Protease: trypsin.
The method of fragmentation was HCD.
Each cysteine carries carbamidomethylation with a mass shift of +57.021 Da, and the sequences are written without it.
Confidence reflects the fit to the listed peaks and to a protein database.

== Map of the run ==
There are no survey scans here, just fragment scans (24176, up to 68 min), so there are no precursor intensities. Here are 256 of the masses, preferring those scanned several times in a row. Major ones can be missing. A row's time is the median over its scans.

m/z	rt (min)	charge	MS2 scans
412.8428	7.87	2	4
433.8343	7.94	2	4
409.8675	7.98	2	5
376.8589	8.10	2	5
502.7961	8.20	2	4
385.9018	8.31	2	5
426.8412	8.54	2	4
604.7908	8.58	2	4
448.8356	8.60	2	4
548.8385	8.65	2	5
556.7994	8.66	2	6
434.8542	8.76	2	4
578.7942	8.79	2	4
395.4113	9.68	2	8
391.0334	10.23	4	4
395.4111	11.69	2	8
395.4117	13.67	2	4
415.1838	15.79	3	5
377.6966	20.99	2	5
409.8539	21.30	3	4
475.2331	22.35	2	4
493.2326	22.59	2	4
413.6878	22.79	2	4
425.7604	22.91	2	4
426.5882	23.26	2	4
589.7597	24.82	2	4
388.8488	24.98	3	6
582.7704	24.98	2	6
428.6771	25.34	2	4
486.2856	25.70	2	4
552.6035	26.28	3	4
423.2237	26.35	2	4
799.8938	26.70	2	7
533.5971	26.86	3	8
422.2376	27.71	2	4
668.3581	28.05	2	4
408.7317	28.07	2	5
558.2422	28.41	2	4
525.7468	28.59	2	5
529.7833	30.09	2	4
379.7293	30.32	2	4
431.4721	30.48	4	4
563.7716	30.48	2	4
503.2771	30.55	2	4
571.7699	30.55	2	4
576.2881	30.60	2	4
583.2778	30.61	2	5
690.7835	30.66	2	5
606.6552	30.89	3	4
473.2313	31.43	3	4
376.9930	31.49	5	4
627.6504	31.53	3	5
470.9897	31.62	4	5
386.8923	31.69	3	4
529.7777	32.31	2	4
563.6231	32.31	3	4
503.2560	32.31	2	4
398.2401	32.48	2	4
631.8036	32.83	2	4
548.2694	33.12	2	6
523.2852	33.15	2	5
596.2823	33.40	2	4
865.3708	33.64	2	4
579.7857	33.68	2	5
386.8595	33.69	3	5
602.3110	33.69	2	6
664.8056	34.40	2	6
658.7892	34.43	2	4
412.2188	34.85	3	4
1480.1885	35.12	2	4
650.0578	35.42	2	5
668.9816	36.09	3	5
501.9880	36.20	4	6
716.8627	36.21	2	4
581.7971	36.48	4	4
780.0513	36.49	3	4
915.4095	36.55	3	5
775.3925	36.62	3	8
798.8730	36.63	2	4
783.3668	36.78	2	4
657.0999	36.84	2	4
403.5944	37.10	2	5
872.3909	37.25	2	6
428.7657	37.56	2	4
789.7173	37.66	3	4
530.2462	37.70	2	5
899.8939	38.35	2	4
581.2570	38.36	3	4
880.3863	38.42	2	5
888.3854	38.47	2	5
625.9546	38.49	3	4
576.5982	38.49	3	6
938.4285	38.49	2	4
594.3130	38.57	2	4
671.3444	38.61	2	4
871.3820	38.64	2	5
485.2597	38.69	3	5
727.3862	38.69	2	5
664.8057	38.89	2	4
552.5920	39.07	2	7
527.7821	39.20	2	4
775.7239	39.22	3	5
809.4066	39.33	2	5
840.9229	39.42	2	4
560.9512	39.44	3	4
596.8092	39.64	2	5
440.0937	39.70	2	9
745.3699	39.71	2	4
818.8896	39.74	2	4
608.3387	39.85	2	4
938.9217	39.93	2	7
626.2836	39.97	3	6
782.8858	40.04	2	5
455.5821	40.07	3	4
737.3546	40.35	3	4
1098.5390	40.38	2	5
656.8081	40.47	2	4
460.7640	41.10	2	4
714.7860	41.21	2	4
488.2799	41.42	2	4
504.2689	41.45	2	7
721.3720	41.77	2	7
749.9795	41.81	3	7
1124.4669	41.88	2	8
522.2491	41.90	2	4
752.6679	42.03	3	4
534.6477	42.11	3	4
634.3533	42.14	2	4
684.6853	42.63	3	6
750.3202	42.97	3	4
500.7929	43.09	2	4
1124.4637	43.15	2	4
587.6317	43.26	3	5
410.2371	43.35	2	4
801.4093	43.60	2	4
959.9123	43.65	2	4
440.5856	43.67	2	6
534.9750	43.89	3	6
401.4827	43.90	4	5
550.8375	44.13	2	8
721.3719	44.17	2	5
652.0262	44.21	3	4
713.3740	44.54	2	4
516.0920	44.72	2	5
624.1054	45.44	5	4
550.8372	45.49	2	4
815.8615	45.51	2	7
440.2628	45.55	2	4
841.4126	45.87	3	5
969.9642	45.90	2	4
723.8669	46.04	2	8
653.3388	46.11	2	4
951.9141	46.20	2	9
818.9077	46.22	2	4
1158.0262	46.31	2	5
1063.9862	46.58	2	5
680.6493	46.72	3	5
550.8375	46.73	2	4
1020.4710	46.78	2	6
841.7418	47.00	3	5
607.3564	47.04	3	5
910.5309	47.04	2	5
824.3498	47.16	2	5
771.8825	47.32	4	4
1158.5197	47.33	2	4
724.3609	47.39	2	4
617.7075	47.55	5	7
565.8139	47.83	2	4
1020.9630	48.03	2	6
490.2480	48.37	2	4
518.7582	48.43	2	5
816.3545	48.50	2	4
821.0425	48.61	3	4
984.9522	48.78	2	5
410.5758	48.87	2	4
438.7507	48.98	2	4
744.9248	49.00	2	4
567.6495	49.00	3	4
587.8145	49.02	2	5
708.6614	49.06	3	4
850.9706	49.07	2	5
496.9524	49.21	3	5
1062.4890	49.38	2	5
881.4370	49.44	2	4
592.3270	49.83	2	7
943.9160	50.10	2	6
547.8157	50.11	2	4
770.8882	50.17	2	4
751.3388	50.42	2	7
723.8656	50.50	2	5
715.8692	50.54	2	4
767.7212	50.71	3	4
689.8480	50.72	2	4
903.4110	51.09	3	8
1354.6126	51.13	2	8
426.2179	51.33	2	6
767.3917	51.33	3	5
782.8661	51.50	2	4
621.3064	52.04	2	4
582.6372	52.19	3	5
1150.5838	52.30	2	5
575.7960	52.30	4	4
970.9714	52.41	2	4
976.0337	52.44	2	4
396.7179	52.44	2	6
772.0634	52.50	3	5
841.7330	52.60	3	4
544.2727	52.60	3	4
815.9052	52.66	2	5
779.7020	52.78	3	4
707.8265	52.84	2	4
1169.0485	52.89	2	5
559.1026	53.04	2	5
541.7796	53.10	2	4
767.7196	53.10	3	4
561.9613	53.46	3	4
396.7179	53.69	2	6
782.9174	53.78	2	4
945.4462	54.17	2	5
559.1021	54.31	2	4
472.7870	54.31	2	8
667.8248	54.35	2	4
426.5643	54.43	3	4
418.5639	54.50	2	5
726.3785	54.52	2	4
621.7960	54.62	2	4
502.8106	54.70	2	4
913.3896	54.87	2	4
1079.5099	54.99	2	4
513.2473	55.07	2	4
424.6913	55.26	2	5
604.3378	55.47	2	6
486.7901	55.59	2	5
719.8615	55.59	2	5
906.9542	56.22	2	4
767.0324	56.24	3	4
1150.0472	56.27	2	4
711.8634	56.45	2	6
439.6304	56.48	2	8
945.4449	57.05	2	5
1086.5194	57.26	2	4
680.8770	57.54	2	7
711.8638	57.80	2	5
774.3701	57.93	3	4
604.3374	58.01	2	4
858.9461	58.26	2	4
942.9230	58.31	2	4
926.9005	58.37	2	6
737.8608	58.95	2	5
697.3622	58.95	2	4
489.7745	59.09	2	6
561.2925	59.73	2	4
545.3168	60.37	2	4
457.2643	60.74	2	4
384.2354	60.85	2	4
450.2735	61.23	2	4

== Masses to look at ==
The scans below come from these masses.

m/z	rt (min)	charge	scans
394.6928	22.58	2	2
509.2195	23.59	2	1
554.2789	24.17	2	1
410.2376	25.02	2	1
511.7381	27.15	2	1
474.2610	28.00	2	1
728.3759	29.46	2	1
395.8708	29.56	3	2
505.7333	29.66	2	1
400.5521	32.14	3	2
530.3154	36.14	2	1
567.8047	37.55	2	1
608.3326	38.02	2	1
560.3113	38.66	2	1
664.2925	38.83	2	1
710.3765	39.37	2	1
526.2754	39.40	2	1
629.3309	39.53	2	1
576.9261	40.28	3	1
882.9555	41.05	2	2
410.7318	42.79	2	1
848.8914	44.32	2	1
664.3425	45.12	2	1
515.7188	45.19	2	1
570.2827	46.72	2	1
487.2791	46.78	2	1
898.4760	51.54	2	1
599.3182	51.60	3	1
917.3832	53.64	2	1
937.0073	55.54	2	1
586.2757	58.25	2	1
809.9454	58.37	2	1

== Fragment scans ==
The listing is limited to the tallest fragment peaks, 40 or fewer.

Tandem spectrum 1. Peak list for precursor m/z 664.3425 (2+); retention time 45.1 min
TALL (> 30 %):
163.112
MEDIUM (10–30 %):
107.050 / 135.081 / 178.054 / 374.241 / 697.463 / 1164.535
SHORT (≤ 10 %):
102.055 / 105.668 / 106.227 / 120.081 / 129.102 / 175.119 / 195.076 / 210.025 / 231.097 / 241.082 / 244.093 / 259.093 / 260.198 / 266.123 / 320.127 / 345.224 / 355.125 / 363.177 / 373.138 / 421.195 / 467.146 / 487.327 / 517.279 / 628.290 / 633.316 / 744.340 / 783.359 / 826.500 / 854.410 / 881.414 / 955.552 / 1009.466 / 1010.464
Candidate: EENEEPLINLK [0.99]
Assignments:
- a1, 102.055
- y1-H2O, 129.102
- a2, 231.097
- b2-H2O, 241.082
- b2, 259.093
- y2, 260.198
- b3-H2O, 355.125
- b3, 373.138
- y3, 374.241
- y4, 487.327
- y6, 697.463
- y7, 826.500
- y8, 955.552
- b10-NH3, 1164.535

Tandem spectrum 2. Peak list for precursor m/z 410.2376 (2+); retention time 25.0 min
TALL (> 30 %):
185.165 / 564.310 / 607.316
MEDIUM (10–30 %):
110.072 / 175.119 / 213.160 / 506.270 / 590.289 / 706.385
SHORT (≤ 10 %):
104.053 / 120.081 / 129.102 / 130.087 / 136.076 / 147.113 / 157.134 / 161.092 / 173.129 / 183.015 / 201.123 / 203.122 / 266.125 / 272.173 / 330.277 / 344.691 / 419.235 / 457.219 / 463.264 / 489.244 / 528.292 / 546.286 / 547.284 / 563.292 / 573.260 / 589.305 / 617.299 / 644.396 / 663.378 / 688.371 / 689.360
Candidate: LVTSSR(cit)R [0.90]
Assignments:
- int. VT-CO, 173.129
- y1, 175.119
- a2, 185.165
- int. VT, 201.123
- b2, 213.160
- y6-H2O++, 344.691
- y3, 419.235
- y4-NH3, 489.244
- y4, 506.270
- y5-H2O, 589.305
- y5-NH3, 590.289
- y5, 607.316
- y6-H2O, 688.371
- y6-NH3, 689.360
- y6, 706.385

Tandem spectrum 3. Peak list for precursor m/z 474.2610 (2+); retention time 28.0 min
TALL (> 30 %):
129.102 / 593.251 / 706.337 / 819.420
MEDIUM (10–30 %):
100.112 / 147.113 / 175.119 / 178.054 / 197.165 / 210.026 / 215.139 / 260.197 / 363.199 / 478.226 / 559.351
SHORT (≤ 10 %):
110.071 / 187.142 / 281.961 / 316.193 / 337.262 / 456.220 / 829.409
Candidate: KLLDDTSR [0.99]
Assignments:
- y1, 175.119
- b3-H2O, 337.262
- y3, 363.199
- y4, 478.226
- y5, 593.251
- y6, 706.337
- y7, 819.420

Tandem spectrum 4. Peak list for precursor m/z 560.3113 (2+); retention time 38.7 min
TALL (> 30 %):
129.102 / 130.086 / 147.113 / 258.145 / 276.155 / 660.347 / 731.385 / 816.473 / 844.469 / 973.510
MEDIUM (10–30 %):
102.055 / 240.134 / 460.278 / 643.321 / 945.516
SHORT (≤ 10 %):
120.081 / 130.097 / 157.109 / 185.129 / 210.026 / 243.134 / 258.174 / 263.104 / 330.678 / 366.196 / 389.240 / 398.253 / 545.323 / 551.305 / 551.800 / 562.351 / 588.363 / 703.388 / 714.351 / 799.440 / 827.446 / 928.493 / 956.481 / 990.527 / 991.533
Candidate: RQIFDALEK [0.99]
Assignments:
- imm. E, 102.055
- imm. F, 120.081
- y1-H2O, 129.102
- y1-NH3, 130.086
- y1, 147.113
- int. AL, 185.129
- int. LE, 243.134
- y2-H2O, 258.145
- int. FD, 263.104
- y2, 276.155
- b5++, 330.678
- b6++, 366.196
- y3, 389.240
- b3, 398.253
- y4, 460.278
- b4, 545.323
- p-H2O++, 551.305
- p-NH3++, 551.800
- b5-NH3, 643.321
- b5, 660.347
- a6, 703.388
- b6-NH3, 714.351
- b6, 731.385
- a7, 816.473
- b7-NH3, 827.446
- b7, 844.469
- a8, 945.516
- b8-NH3, 956.481
- b8, 973.510

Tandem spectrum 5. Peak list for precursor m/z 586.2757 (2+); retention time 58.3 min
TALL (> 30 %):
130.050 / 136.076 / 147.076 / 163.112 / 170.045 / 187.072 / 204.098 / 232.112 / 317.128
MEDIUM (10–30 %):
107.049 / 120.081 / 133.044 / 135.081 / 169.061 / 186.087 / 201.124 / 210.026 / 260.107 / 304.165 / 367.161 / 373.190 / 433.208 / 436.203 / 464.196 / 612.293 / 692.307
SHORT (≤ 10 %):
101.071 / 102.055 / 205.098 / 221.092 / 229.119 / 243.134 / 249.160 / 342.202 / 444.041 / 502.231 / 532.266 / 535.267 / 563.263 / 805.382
Candidate: CVGFVELYGQ [0.99]
Assignments:
- imm. Q, 101.071
- imm. E, 102.055
- imm. F, 120.081
- y1-NH3, 130.050
- a1, 133.044
- imm. Y, 136.076
- y1, 147.076
- y2-H2O, 186.087
- y2-NH3, 187.072
- int. VE-CO, 201.124
- y2, 204.098
- int. GF, 205.098
- int. YG, 221.092
- int. VE, 229.119
- a2, 232.112
- int. EL, 243.134
- b2, 260.107
- int. VGF, 304.165
- b3, 317.128
- int. VEL, 342.202
- y3, 367.161
- int. GFVE, 433.208
- a4, 436.203
- b4, 464.196
- a5, 535.267
- b5, 563.263
- b6, 692.307

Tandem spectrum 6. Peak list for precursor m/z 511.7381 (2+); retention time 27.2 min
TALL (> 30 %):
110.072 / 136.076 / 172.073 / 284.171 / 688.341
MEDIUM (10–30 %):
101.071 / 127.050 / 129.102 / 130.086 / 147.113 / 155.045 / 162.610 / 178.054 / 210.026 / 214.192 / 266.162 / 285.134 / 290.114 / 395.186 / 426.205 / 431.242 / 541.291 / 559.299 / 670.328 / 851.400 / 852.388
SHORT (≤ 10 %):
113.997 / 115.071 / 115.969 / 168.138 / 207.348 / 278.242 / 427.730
Candidate: GNYEQFHK [0.99]
Assignments:
- imm. Q, 101.071
- imm. H, 110.072
- y1-H2O, 129.102
- y1-NH3, 130.086
- imm. Y, 136.076
- y1, 147.113
- b2-NH3, 155.045
- b2, 172.073
- y2-H2O, 266.162
- y2, 284.171
- int. FH, 285.134
- y6++, 426.205
- y3, 431.242
- y4-H2O, 541.291
- y4, 559.299
- y5-H2O, 670.328
- y5, 688.341
- y6, 851.400

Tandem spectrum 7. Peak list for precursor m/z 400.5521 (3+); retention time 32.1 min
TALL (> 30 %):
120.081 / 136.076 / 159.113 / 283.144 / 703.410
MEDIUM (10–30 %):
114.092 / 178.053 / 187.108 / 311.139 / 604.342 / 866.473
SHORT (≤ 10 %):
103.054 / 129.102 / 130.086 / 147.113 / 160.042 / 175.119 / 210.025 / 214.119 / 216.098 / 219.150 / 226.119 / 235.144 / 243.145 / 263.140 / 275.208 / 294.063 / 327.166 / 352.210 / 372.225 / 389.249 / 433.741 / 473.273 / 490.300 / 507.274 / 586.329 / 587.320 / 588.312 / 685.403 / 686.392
Candidate: SVFYVNTNKK [0.99]
Assignments:
- imm. F, 120.081
- y1-H2O, 129.102
- y1-NH3, 130.086
- imm. Y, 136.076
- y1, 147.113
- a2, 159.113
- b2, 187.108
- int. VN, 214.119
- int. NT, 216.098
- int. YV-CO, 235.144
- int. NK, 243.145
- int. YV, 263.140
- y2, 275.208
- int. FY-CO, 283.144
- int. FY, 311.139
- y6++, 352.210
- y3-NH3, 372.225
- y3, 389.249
- y7++, 433.741
- y4-NH3, 473.273
- y4, 490.300
- y8++, 507.274
- y5-H2O, 586.329
- y5-NH3, 587.320
- y5, 604.342
- y6-H2O, 685.403
- y6, 703.410
- y7, 866.473

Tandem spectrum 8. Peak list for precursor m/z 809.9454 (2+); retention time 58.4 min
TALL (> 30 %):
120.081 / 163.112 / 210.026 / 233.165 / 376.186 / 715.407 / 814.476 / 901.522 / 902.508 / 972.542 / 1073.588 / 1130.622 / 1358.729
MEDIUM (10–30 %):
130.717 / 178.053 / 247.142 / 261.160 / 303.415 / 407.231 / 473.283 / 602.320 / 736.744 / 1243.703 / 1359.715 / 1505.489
Candidate: FLDLGTASVLEGQLR [0.99]
Assignments:
- imm. F, 120.081
- a2, 233.165
- b2, 261.160
- b3, 376.186
- y4, 473.283
- y5, 602.320
- y6, 715.407
- y7, 814.476
- y8, 901.522
- y9, 972.542
- y10, 1073.588
- y11, 1130.622
- y12, 1243.703
- y13, 1358.729

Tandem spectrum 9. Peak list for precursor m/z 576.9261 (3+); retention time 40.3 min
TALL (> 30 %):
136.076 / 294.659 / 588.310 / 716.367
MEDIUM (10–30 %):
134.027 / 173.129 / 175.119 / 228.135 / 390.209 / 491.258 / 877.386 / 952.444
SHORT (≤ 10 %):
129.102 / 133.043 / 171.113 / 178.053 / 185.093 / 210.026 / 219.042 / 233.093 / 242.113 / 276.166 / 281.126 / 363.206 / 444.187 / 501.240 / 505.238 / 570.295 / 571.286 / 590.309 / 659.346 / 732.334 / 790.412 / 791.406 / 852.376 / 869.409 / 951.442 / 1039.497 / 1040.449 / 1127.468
Candidate: no confident match

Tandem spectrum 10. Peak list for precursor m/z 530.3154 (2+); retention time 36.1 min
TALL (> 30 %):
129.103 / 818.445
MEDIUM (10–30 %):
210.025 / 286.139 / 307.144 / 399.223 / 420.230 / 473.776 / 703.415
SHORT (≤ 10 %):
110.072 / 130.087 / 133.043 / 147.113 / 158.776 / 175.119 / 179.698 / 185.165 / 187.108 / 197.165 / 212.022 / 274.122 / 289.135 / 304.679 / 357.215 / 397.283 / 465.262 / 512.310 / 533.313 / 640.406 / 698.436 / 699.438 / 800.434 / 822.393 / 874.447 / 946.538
Candidate: LKDGLILCK [0.99]
Assignments:
- y1-H2O, 129.103
- y1-NH3, 130.087
- imm. C(cam), 133.043
- y1, 147.113
- int. LC, 274.122
- int. DGL, 286.139
- y2-H2O, 289.135
- y2, 307.144
- b3, 357.215
- int. GLIL, 397.283
- int. DGLI, 399.223
- y3, 420.230
- y8-NH3++, 465.262
- y8++, 473.776
- y4, 533.313
- b6, 640.406
- y6, 703.415
- y7-H2O, 800.434
- y7, 818.445
- y8, 946.538

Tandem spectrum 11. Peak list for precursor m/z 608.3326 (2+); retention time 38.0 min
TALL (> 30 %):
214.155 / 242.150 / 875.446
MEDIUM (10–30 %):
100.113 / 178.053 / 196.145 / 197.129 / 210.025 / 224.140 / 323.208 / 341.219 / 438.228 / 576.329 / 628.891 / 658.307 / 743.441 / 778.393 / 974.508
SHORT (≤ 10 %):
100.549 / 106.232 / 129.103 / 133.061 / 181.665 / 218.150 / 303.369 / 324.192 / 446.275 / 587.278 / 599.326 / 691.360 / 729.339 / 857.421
Candidate: QLVPSDSSLAAK [0.99]
Assignments:
- y1-H2O, 129.103
- int. VP, 197.129
- a2, 214.155
- y2, 218.150
- b2-H2O, 224.140
- b2, 242.150
- b3-H2O, 323.208
- b3-NH3, 324.192
- b3, 341.219
- y9++, 438.228
- y6, 576.329
- p-H2O++, 599.326
- y7, 691.360
- y8, 778.393
- y9, 875.446
- y10, 974.508

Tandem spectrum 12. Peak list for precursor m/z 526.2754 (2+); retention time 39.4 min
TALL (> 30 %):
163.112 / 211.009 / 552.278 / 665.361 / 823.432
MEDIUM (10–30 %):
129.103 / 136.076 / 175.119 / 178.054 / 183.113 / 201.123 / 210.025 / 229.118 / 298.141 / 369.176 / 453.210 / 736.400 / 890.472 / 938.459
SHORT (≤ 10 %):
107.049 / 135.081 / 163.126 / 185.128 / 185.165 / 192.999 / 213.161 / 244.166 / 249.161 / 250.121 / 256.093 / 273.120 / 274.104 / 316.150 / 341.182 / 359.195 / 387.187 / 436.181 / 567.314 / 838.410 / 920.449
Candidate: LDSAIVYDR [0.99]
Assignments:
- imm. Y, 136.076
- y1, 175.119
- int. AI, 185.128
- int. IV-CO, 185.165
- a2, 201.123
- int. IV, 213.161
- b2, 229.118
- int. DSA-H2O, 256.093
- y2-NH3, 273.120
- int. DSA, 274.104
- b3-H2O, 298.141
- b3, 316.150
- a4, 359.195
- b4-H2O, 369.176
- b4, 387.187
- y3-NH3, 436.181
- y3, 453.210
- y4, 552.278
- y5, 665.361
- y6, 736.400
- y7, 823.432
- y8-H2O, 920.449
- y8, 938.459

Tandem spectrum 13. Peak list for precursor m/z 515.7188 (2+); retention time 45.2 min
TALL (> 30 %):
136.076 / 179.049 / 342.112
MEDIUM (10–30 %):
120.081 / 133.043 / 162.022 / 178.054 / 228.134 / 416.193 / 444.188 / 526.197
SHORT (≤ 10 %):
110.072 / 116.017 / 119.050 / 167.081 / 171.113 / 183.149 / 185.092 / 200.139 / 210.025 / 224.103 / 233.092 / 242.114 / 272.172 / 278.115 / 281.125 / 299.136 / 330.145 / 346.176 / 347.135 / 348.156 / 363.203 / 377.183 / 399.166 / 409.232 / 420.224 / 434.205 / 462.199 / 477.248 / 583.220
Candidate: GGLYGGPSYC [0.99]
Assignments:
- imm. C(cam), 133.043
- imm. Y, 136.076
- int. PS-H2O, 167.081
- int. GL, 171.113
- y1, 179.049
- int. PS, 185.092
- a3, 200.139
- int. GPS-H2O, 224.103
- b3, 228.134
- int. GPS, 242.114
- int. YGG, 278.115
- int. GGPS, 299.136
- int. PSY-H2O, 330.145
- y2, 342.112
- int. PSY, 348.156
- y4, 526.197
- y5, 583.220

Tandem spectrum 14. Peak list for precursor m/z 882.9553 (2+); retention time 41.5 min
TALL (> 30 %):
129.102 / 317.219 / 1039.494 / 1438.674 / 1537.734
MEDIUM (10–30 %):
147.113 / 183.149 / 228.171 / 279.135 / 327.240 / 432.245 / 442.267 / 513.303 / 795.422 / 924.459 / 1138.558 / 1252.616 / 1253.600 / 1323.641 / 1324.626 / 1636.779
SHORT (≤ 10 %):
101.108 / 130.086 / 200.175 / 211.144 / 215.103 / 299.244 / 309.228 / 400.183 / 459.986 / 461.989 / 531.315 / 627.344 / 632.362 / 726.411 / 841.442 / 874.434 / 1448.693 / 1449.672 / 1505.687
Candidate: KVVDANVDEYTVDGLK [0.98]
Assignments:
- a1, 101.108
- y1-H2O, 129.102
- y1-NH3, 130.086
- y1, 147.113
- a2, 200.175
- b2-NH3, 211.144
- int. VD, 215.103
- b2, 228.171
- a3, 299.244
- b3-H2O, 309.228
- y3, 317.219
- b3, 327.240
- int. VDAN, 400.183
- y4, 432.245
- b4, 442.267
- b5, 513.303
- y5, 531.315
- b6, 627.344
- y6, 632.362
- b7, 726.411
- y7, 795.422
- b8, 841.442
- p-NH3++, 874.434
- y8, 924.459
- y9, 1039.494
- y10, 1138.558
- y11, 1252.616
- y12, 1323.641
- y13, 1438.674
- b13, 1448.693
- b14, 1505.687
- y14, 1537.734

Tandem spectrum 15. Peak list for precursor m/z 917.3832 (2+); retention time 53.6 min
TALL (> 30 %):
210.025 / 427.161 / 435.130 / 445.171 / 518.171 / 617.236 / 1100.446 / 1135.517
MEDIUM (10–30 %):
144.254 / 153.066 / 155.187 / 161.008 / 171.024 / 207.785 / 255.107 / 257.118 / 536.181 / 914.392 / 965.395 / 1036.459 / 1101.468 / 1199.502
Candidate: (pyro)-QYCTVVADTGDFEAM(ox)K [0.90]
Assignments:
- b3, 435.130
- b4-H2O, 518.171
- b4, 536.181
- b5-H2O, 617.236
- y8, 914.392
- y10, 1100.446
- y11-CH4SO, 1135.517
- y11, 1199.502

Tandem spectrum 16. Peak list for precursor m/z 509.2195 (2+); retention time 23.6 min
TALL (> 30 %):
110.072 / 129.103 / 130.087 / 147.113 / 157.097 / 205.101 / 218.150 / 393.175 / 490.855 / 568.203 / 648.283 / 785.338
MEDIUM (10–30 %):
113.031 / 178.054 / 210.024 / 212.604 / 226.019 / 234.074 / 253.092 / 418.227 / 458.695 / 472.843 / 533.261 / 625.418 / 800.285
Candidate: TMHDDAEAK [0.99]
Assignments:
- imm. H, 110.072
- y1-H2O, 129.103
- y1-NH3, 130.087
- y1, 147.113
- a2, 205.101
- y2, 218.150
- int. HD, 253.092
- y7++, 393.175
- y4, 418.227
- y8++, 458.695
- y5, 533.261
- y6, 648.283
- y7, 785.338
- b7, 800.285

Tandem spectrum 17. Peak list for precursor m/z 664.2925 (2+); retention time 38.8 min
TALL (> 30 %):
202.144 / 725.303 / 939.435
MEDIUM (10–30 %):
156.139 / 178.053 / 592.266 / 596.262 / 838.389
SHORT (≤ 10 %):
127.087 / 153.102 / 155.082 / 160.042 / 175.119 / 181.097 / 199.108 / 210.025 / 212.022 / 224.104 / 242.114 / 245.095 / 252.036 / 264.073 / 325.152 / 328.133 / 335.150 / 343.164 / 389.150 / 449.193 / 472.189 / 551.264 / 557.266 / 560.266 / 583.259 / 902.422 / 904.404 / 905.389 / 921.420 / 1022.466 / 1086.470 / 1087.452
Candidate: SGPM(ox)TLEFNCR [0.99]
Assignments:
- int. GP-CO, 127.087
- int. GP, 155.082
- y1, 175.119
- b3-H2O, 224.104
- b3, 242.114
- int. PM(ox), 245.095
- b4-CH4SO, 325.152
- y2, 335.150
- b4, 389.150
- y3, 449.193
- b5-H2O, 472.189
- y9-CH4SO++, 560.266
- y9-H2O++, 583.259
- y9++, 592.266
- y4, 596.262
- y5, 725.303
- y6, 838.389
- y7-H2O, 921.420
- y7, 939.435
- y8, 1086.470

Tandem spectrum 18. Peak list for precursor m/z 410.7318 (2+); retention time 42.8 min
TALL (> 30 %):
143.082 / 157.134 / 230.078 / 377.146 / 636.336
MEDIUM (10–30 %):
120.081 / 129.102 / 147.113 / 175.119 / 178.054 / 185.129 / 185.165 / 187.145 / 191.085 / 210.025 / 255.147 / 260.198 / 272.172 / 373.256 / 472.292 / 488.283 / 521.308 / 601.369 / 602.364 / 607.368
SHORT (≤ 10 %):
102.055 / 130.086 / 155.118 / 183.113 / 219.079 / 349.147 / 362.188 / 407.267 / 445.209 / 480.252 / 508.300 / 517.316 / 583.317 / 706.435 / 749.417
Candidate: AIDNFLK [0.95]
Assignments:
- imm. F, 120.081
- y1-H2O, 129.102
- y1-NH3, 130.086
- y1, 147.113
- a2, 157.134
- b2, 185.129
- y2, 260.198
- int. DNF, 377.146
- y3, 407.267
- y4, 521.308
- y5, 636.336
- y6, 749.417

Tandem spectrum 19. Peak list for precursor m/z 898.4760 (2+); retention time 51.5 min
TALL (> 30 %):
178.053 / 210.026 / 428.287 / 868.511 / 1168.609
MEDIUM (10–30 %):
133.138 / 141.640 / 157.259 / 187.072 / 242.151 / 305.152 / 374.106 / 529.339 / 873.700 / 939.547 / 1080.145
Candidate: DALQTVDNAPELTPALK [0.90]
Assignments:
- b2, 187.072
- int. LQ, 242.151
- y4, 428.287
- y5, 529.339
- y8, 868.511
- y9, 939.547
- y11, 1168.609

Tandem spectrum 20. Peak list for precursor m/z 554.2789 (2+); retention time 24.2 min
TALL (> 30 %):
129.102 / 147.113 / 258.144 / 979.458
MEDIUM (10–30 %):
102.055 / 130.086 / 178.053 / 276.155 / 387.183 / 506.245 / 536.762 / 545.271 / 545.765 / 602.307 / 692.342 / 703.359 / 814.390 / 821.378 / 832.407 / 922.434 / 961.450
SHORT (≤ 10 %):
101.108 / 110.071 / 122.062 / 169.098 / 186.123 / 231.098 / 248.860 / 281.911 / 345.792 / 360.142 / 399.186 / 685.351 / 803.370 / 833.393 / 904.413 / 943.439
Candidate: KGTESVTEEK [0.99]
Assignments:
- a1, 101.108
- imm. E, 102.055
- y1-H2O, 129.102
- y1-NH3, 130.086
- y1, 147.113
- b2-NH3, 169.098
- b2, 186.123
- int. TE, 231.098
- y2-H2O, 258.144
- y2, 276.155
- int. TEE, 360.142
- y3-H2O, 387.183
- b4-NH3, 399.186
- y4, 506.245
- p-H2O++, 545.271
- p-NH3++, 545.765
- b6, 602.307
- b7-H2O, 685.351
- y6, 692.342
- b7, 703.359
- y7-H2O, 803.370
- b8-H2O, 814.390
- y7, 821.378
- b8, 832.407
- y8-H2O, 904.413
- y8, 922.434
- b9-H2O, 943.439
- b9, 961.450
- y9, 979.458

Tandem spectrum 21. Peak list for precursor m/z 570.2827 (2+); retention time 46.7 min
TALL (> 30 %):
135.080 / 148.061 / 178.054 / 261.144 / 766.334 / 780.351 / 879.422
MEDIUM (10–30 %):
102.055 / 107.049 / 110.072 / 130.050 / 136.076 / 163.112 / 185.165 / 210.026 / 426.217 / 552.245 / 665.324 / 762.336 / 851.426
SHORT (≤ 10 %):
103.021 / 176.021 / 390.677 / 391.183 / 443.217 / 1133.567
Candidate: unidentified

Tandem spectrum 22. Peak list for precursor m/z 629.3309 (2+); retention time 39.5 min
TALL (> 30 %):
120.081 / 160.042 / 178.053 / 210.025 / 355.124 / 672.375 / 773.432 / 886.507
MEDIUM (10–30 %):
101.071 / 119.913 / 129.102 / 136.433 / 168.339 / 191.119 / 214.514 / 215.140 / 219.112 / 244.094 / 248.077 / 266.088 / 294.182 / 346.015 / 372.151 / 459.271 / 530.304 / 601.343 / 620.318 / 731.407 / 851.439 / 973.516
Candidate: QDQLTAAANLGR [0.99]
Assignments:
- a1, 101.071
- b2, 244.094
- b3-NH3, 355.124
- b3, 372.151
- y4, 459.271
- y5, 530.304
- y6, 601.343
- p-H2O++, 620.318
- y7, 672.375
- y8, 773.432
- y9, 886.507

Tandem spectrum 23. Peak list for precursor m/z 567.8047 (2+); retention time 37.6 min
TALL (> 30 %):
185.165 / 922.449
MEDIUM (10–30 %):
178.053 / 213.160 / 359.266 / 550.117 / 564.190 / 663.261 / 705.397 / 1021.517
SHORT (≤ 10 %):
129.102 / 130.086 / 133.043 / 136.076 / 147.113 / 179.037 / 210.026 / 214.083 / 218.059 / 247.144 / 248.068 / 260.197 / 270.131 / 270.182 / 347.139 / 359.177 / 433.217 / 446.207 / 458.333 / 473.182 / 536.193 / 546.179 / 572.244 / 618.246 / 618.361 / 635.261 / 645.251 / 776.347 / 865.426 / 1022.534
Candidate: IVGCSCVVIK [0.99]
Assignments:
- y1-H2O, 129.102
- y1-NH3, 130.086
- imm. C(cam), 133.043
- y1, 147.113
- a2, 185.165
- b2, 213.160
- int. GC, 218.059
- int. CS, 248.068
- y2, 260.197
- b3, 270.182
- int. SCV, 347.139
- int. CVV, 359.177
- y3, 359.266
- y7++, 433.217
- int. SCVV, 446.207
- y4, 458.333
- y5, 618.361
- y6, 705.397
- b7, 776.347
- y7, 865.426
- y8, 922.449
- y9, 1021.517

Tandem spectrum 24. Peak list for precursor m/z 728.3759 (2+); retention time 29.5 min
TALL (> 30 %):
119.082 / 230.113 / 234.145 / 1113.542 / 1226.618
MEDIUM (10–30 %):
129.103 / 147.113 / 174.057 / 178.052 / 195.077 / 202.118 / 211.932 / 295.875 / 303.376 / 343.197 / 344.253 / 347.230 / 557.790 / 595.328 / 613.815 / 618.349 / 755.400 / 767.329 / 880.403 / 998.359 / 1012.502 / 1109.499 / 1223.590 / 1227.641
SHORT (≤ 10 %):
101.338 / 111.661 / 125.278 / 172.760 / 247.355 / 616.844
Candidate: TQLTEQHAAEISK [0.99]
Assignments:
- y1-H2O, 129.103
- y1, 147.113
- a2, 202.118
- b2, 230.113
- y2, 234.145
- b3, 343.197
- y3, 347.230
- y11++, 613.815
- y6, 618.349
- y7, 755.400
- y9, 1012.502
- y10, 1113.542
- y11, 1226.618

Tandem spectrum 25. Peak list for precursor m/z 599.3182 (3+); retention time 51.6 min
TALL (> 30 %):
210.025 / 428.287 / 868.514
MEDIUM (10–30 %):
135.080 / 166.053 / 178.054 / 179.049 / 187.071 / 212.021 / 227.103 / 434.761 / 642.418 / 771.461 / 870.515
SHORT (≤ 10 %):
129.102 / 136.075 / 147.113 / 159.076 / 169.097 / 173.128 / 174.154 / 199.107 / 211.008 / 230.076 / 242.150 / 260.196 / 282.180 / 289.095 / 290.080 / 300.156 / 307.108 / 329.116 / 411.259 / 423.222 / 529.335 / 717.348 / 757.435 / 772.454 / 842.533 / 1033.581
Same neutral mass as scan 19, at another charge and at about the same time. Recurring here: that scan's b2, y4, y5 and y8.
Candidate: DALQTVDNAPELTPALK [0.99]
Assignments:
- y1-H2O, 129.102
- y1, 147.113
- a2, 159.076
- b2, 187.071
- y2, 260.196
- int. PAL, 282.180
- b3, 300.156
- y4-NH3, 411.259
- y4, 428.287
- y8++, 434.761
- y5, 529.335
- y6, 642.418
- y7, 771.461
- y8, 868.514

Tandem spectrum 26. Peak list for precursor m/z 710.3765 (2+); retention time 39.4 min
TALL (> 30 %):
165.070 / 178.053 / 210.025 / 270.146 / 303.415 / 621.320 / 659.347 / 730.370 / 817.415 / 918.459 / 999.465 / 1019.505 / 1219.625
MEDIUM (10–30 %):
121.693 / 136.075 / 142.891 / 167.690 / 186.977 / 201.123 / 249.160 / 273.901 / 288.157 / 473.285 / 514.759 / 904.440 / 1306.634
Candidate: ISSLTTSAGEAGLGR [0.99]
Assignments:
- b2, 201.123
- b3-H2O, 270.146
- b3, 288.157
- y5, 473.285
- y7, 659.347
- y8, 730.370
- y9, 817.415
- y10, 918.459
- y11, 1019.505
- y13, 1219.625
- y14, 1306.634

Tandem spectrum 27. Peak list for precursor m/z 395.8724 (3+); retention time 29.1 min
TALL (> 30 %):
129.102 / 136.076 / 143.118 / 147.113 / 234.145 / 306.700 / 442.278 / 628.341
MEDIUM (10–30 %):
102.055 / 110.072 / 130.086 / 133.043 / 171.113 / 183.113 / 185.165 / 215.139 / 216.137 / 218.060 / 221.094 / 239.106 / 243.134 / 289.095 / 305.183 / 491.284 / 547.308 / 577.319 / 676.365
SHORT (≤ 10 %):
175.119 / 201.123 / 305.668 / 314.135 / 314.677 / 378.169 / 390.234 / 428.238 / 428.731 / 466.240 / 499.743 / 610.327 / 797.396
Candidate: GLCGAVHTGVSK [0.99]
Assignments:
- imm. H, 110.072
- y1-H2O, 129.102
- y1-NH3, 130.086
- imm. C(cam), 133.043
- a2, 143.118
- y1, 147.113
- b2, 171.113
- y2-H2O, 216.137
- int. CG, 218.060
- y2, 234.145
- int. CGA, 289.095
- y6-H2O++, 305.668
- y6++, 314.677
- y4, 390.234
- y9++, 428.238
- y5, 491.284
- y10-NH3++, 499.743
- y6-H2O, 610.327
- y6, 628.341

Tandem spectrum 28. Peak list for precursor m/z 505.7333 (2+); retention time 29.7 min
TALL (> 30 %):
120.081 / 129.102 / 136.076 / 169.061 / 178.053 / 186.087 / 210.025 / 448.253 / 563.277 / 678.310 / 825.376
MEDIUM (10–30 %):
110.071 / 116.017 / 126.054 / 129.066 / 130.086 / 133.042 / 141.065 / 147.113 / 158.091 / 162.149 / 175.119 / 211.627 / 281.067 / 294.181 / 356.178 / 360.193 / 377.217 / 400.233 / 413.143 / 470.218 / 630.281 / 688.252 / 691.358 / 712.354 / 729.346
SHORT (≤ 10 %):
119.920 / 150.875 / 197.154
Candidate: GQFDDATTR [0.90]
Assignments:
- imm. F, 120.081
- a2, 158.091
- b2-NH3, 169.061
- y1, 175.119
- b2, 186.087
- y3-NH3, 360.193
- y3, 377.217
- y4, 448.253
- y5, 563.277
- y6, 678.310
- y7, 825.376

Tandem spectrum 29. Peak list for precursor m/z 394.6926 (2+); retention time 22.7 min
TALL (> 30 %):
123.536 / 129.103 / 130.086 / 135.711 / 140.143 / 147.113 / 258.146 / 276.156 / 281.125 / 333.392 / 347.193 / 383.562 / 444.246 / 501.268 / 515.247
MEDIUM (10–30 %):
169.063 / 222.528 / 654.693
Candidate: EGTGPAEK [0.95]
Assignments:
- y1-H2O, 129.103
- y1-NH3, 130.086
- y1, 147.113
- b2-H2O, 169.063
- y2-H2O, 258.146
- y2, 276.156
- y3, 347.193
- y4, 444.246
- y5, 501.268

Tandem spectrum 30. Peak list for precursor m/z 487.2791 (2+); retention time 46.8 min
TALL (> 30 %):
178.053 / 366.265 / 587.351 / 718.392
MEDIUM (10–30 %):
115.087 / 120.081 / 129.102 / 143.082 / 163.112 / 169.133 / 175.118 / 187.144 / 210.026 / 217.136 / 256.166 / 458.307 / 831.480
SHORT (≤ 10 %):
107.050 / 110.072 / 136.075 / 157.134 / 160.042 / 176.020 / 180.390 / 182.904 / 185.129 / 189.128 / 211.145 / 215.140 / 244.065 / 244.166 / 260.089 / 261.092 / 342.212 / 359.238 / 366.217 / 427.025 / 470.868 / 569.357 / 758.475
Candidate: AAIMEVLAR [0.99]
Assignments:
- a2, 115.087
- b2, 143.082
- y1, 175.118
- b3, 256.166
- y3-NH3, 342.212
- y3, 359.238
- y4, 458.307
- y5, 587.351
- y6, 718.392
- y7, 831.480

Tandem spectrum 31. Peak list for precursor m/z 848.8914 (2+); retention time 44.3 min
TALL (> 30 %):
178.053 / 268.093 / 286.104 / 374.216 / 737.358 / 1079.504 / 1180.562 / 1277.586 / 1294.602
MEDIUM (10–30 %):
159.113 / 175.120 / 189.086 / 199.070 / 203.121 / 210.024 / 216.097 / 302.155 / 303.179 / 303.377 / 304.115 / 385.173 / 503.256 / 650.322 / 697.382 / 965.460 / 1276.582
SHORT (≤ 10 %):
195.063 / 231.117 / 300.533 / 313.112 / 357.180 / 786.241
Candidate: DTSVNTNDLSFEAQR [0.99]
Assignments:
- y1, 175.120
- a2, 189.086
- b2-H2O, 199.070
- int. NT, 216.097
- b3-H2O, 286.104
- y2, 303.179
- b3, 304.115
- y3, 374.216
- b4-H2O, 385.173
- y4, 503.256
- y5, 650.322
- y6, 737.358
- y8, 965.460
- y9, 1079.504
- y10, 1180.562
- y11-H2O, 1276.582
- y11-NH3, 1277.586
- y11, 1294.602

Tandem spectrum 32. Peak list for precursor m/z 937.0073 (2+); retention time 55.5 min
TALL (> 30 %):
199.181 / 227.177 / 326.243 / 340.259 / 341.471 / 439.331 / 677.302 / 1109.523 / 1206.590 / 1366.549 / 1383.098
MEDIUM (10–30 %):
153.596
Candidate: LLIVLDPAQDHQPITEA [0.90]
Assignments:
- a2, 199.181
- b2, 227.177
- int. LIV, 326.243
- b3, 340.259
- b4, 439.331
- int. PAQDHQ, 677.302
- y10, 1109.523
- y11, 1206.590

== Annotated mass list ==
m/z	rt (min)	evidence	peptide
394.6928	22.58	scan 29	EGTGPAEK
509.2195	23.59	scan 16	TMHDDAEAK
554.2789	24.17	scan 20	KGTESVTEEK
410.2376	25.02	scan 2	LVTSSR(cit)R
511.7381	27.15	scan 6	GNYEQFHK
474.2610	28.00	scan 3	KLLDDTSR
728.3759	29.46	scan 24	TQLTEQHAAEISK
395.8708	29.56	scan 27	GLCGAVHTGVSK
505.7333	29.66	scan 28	GQFDDATTR
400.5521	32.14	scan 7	SVFYVNTNKK
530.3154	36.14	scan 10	LKDGLILCK
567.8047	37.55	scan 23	IVGCSCVVIK
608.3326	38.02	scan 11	QLVPSDSSLAAK
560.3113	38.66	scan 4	RQIFDALEK
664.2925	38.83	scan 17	SGPM(ox)TLEFNCR
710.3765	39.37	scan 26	ISSLTTSAGEAGLGR
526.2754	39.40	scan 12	LDSAIVYDR
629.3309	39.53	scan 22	QDQLTAAANLGR
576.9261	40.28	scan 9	unassigned
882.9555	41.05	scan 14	KVVDANVDEYTVDGLK
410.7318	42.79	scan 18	AIDNFLK
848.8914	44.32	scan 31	DTSVNTNDLSFEAQR
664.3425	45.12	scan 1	EENEEPLINLK
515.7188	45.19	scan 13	GGLYGGPSYC
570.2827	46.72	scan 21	unassigned
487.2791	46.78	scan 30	AAIMEVLAR
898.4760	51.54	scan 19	DALQTVDNAPELTPALK
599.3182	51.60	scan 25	DALQTVDNAPELTPALK
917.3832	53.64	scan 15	(pyro)-QYCTVVADTGDFEAM(ox)K
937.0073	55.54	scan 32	LLIVLDPAQDHQPITEA
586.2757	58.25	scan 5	CVGFVELYGQ
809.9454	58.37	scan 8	FLDLGTASVLEGQLR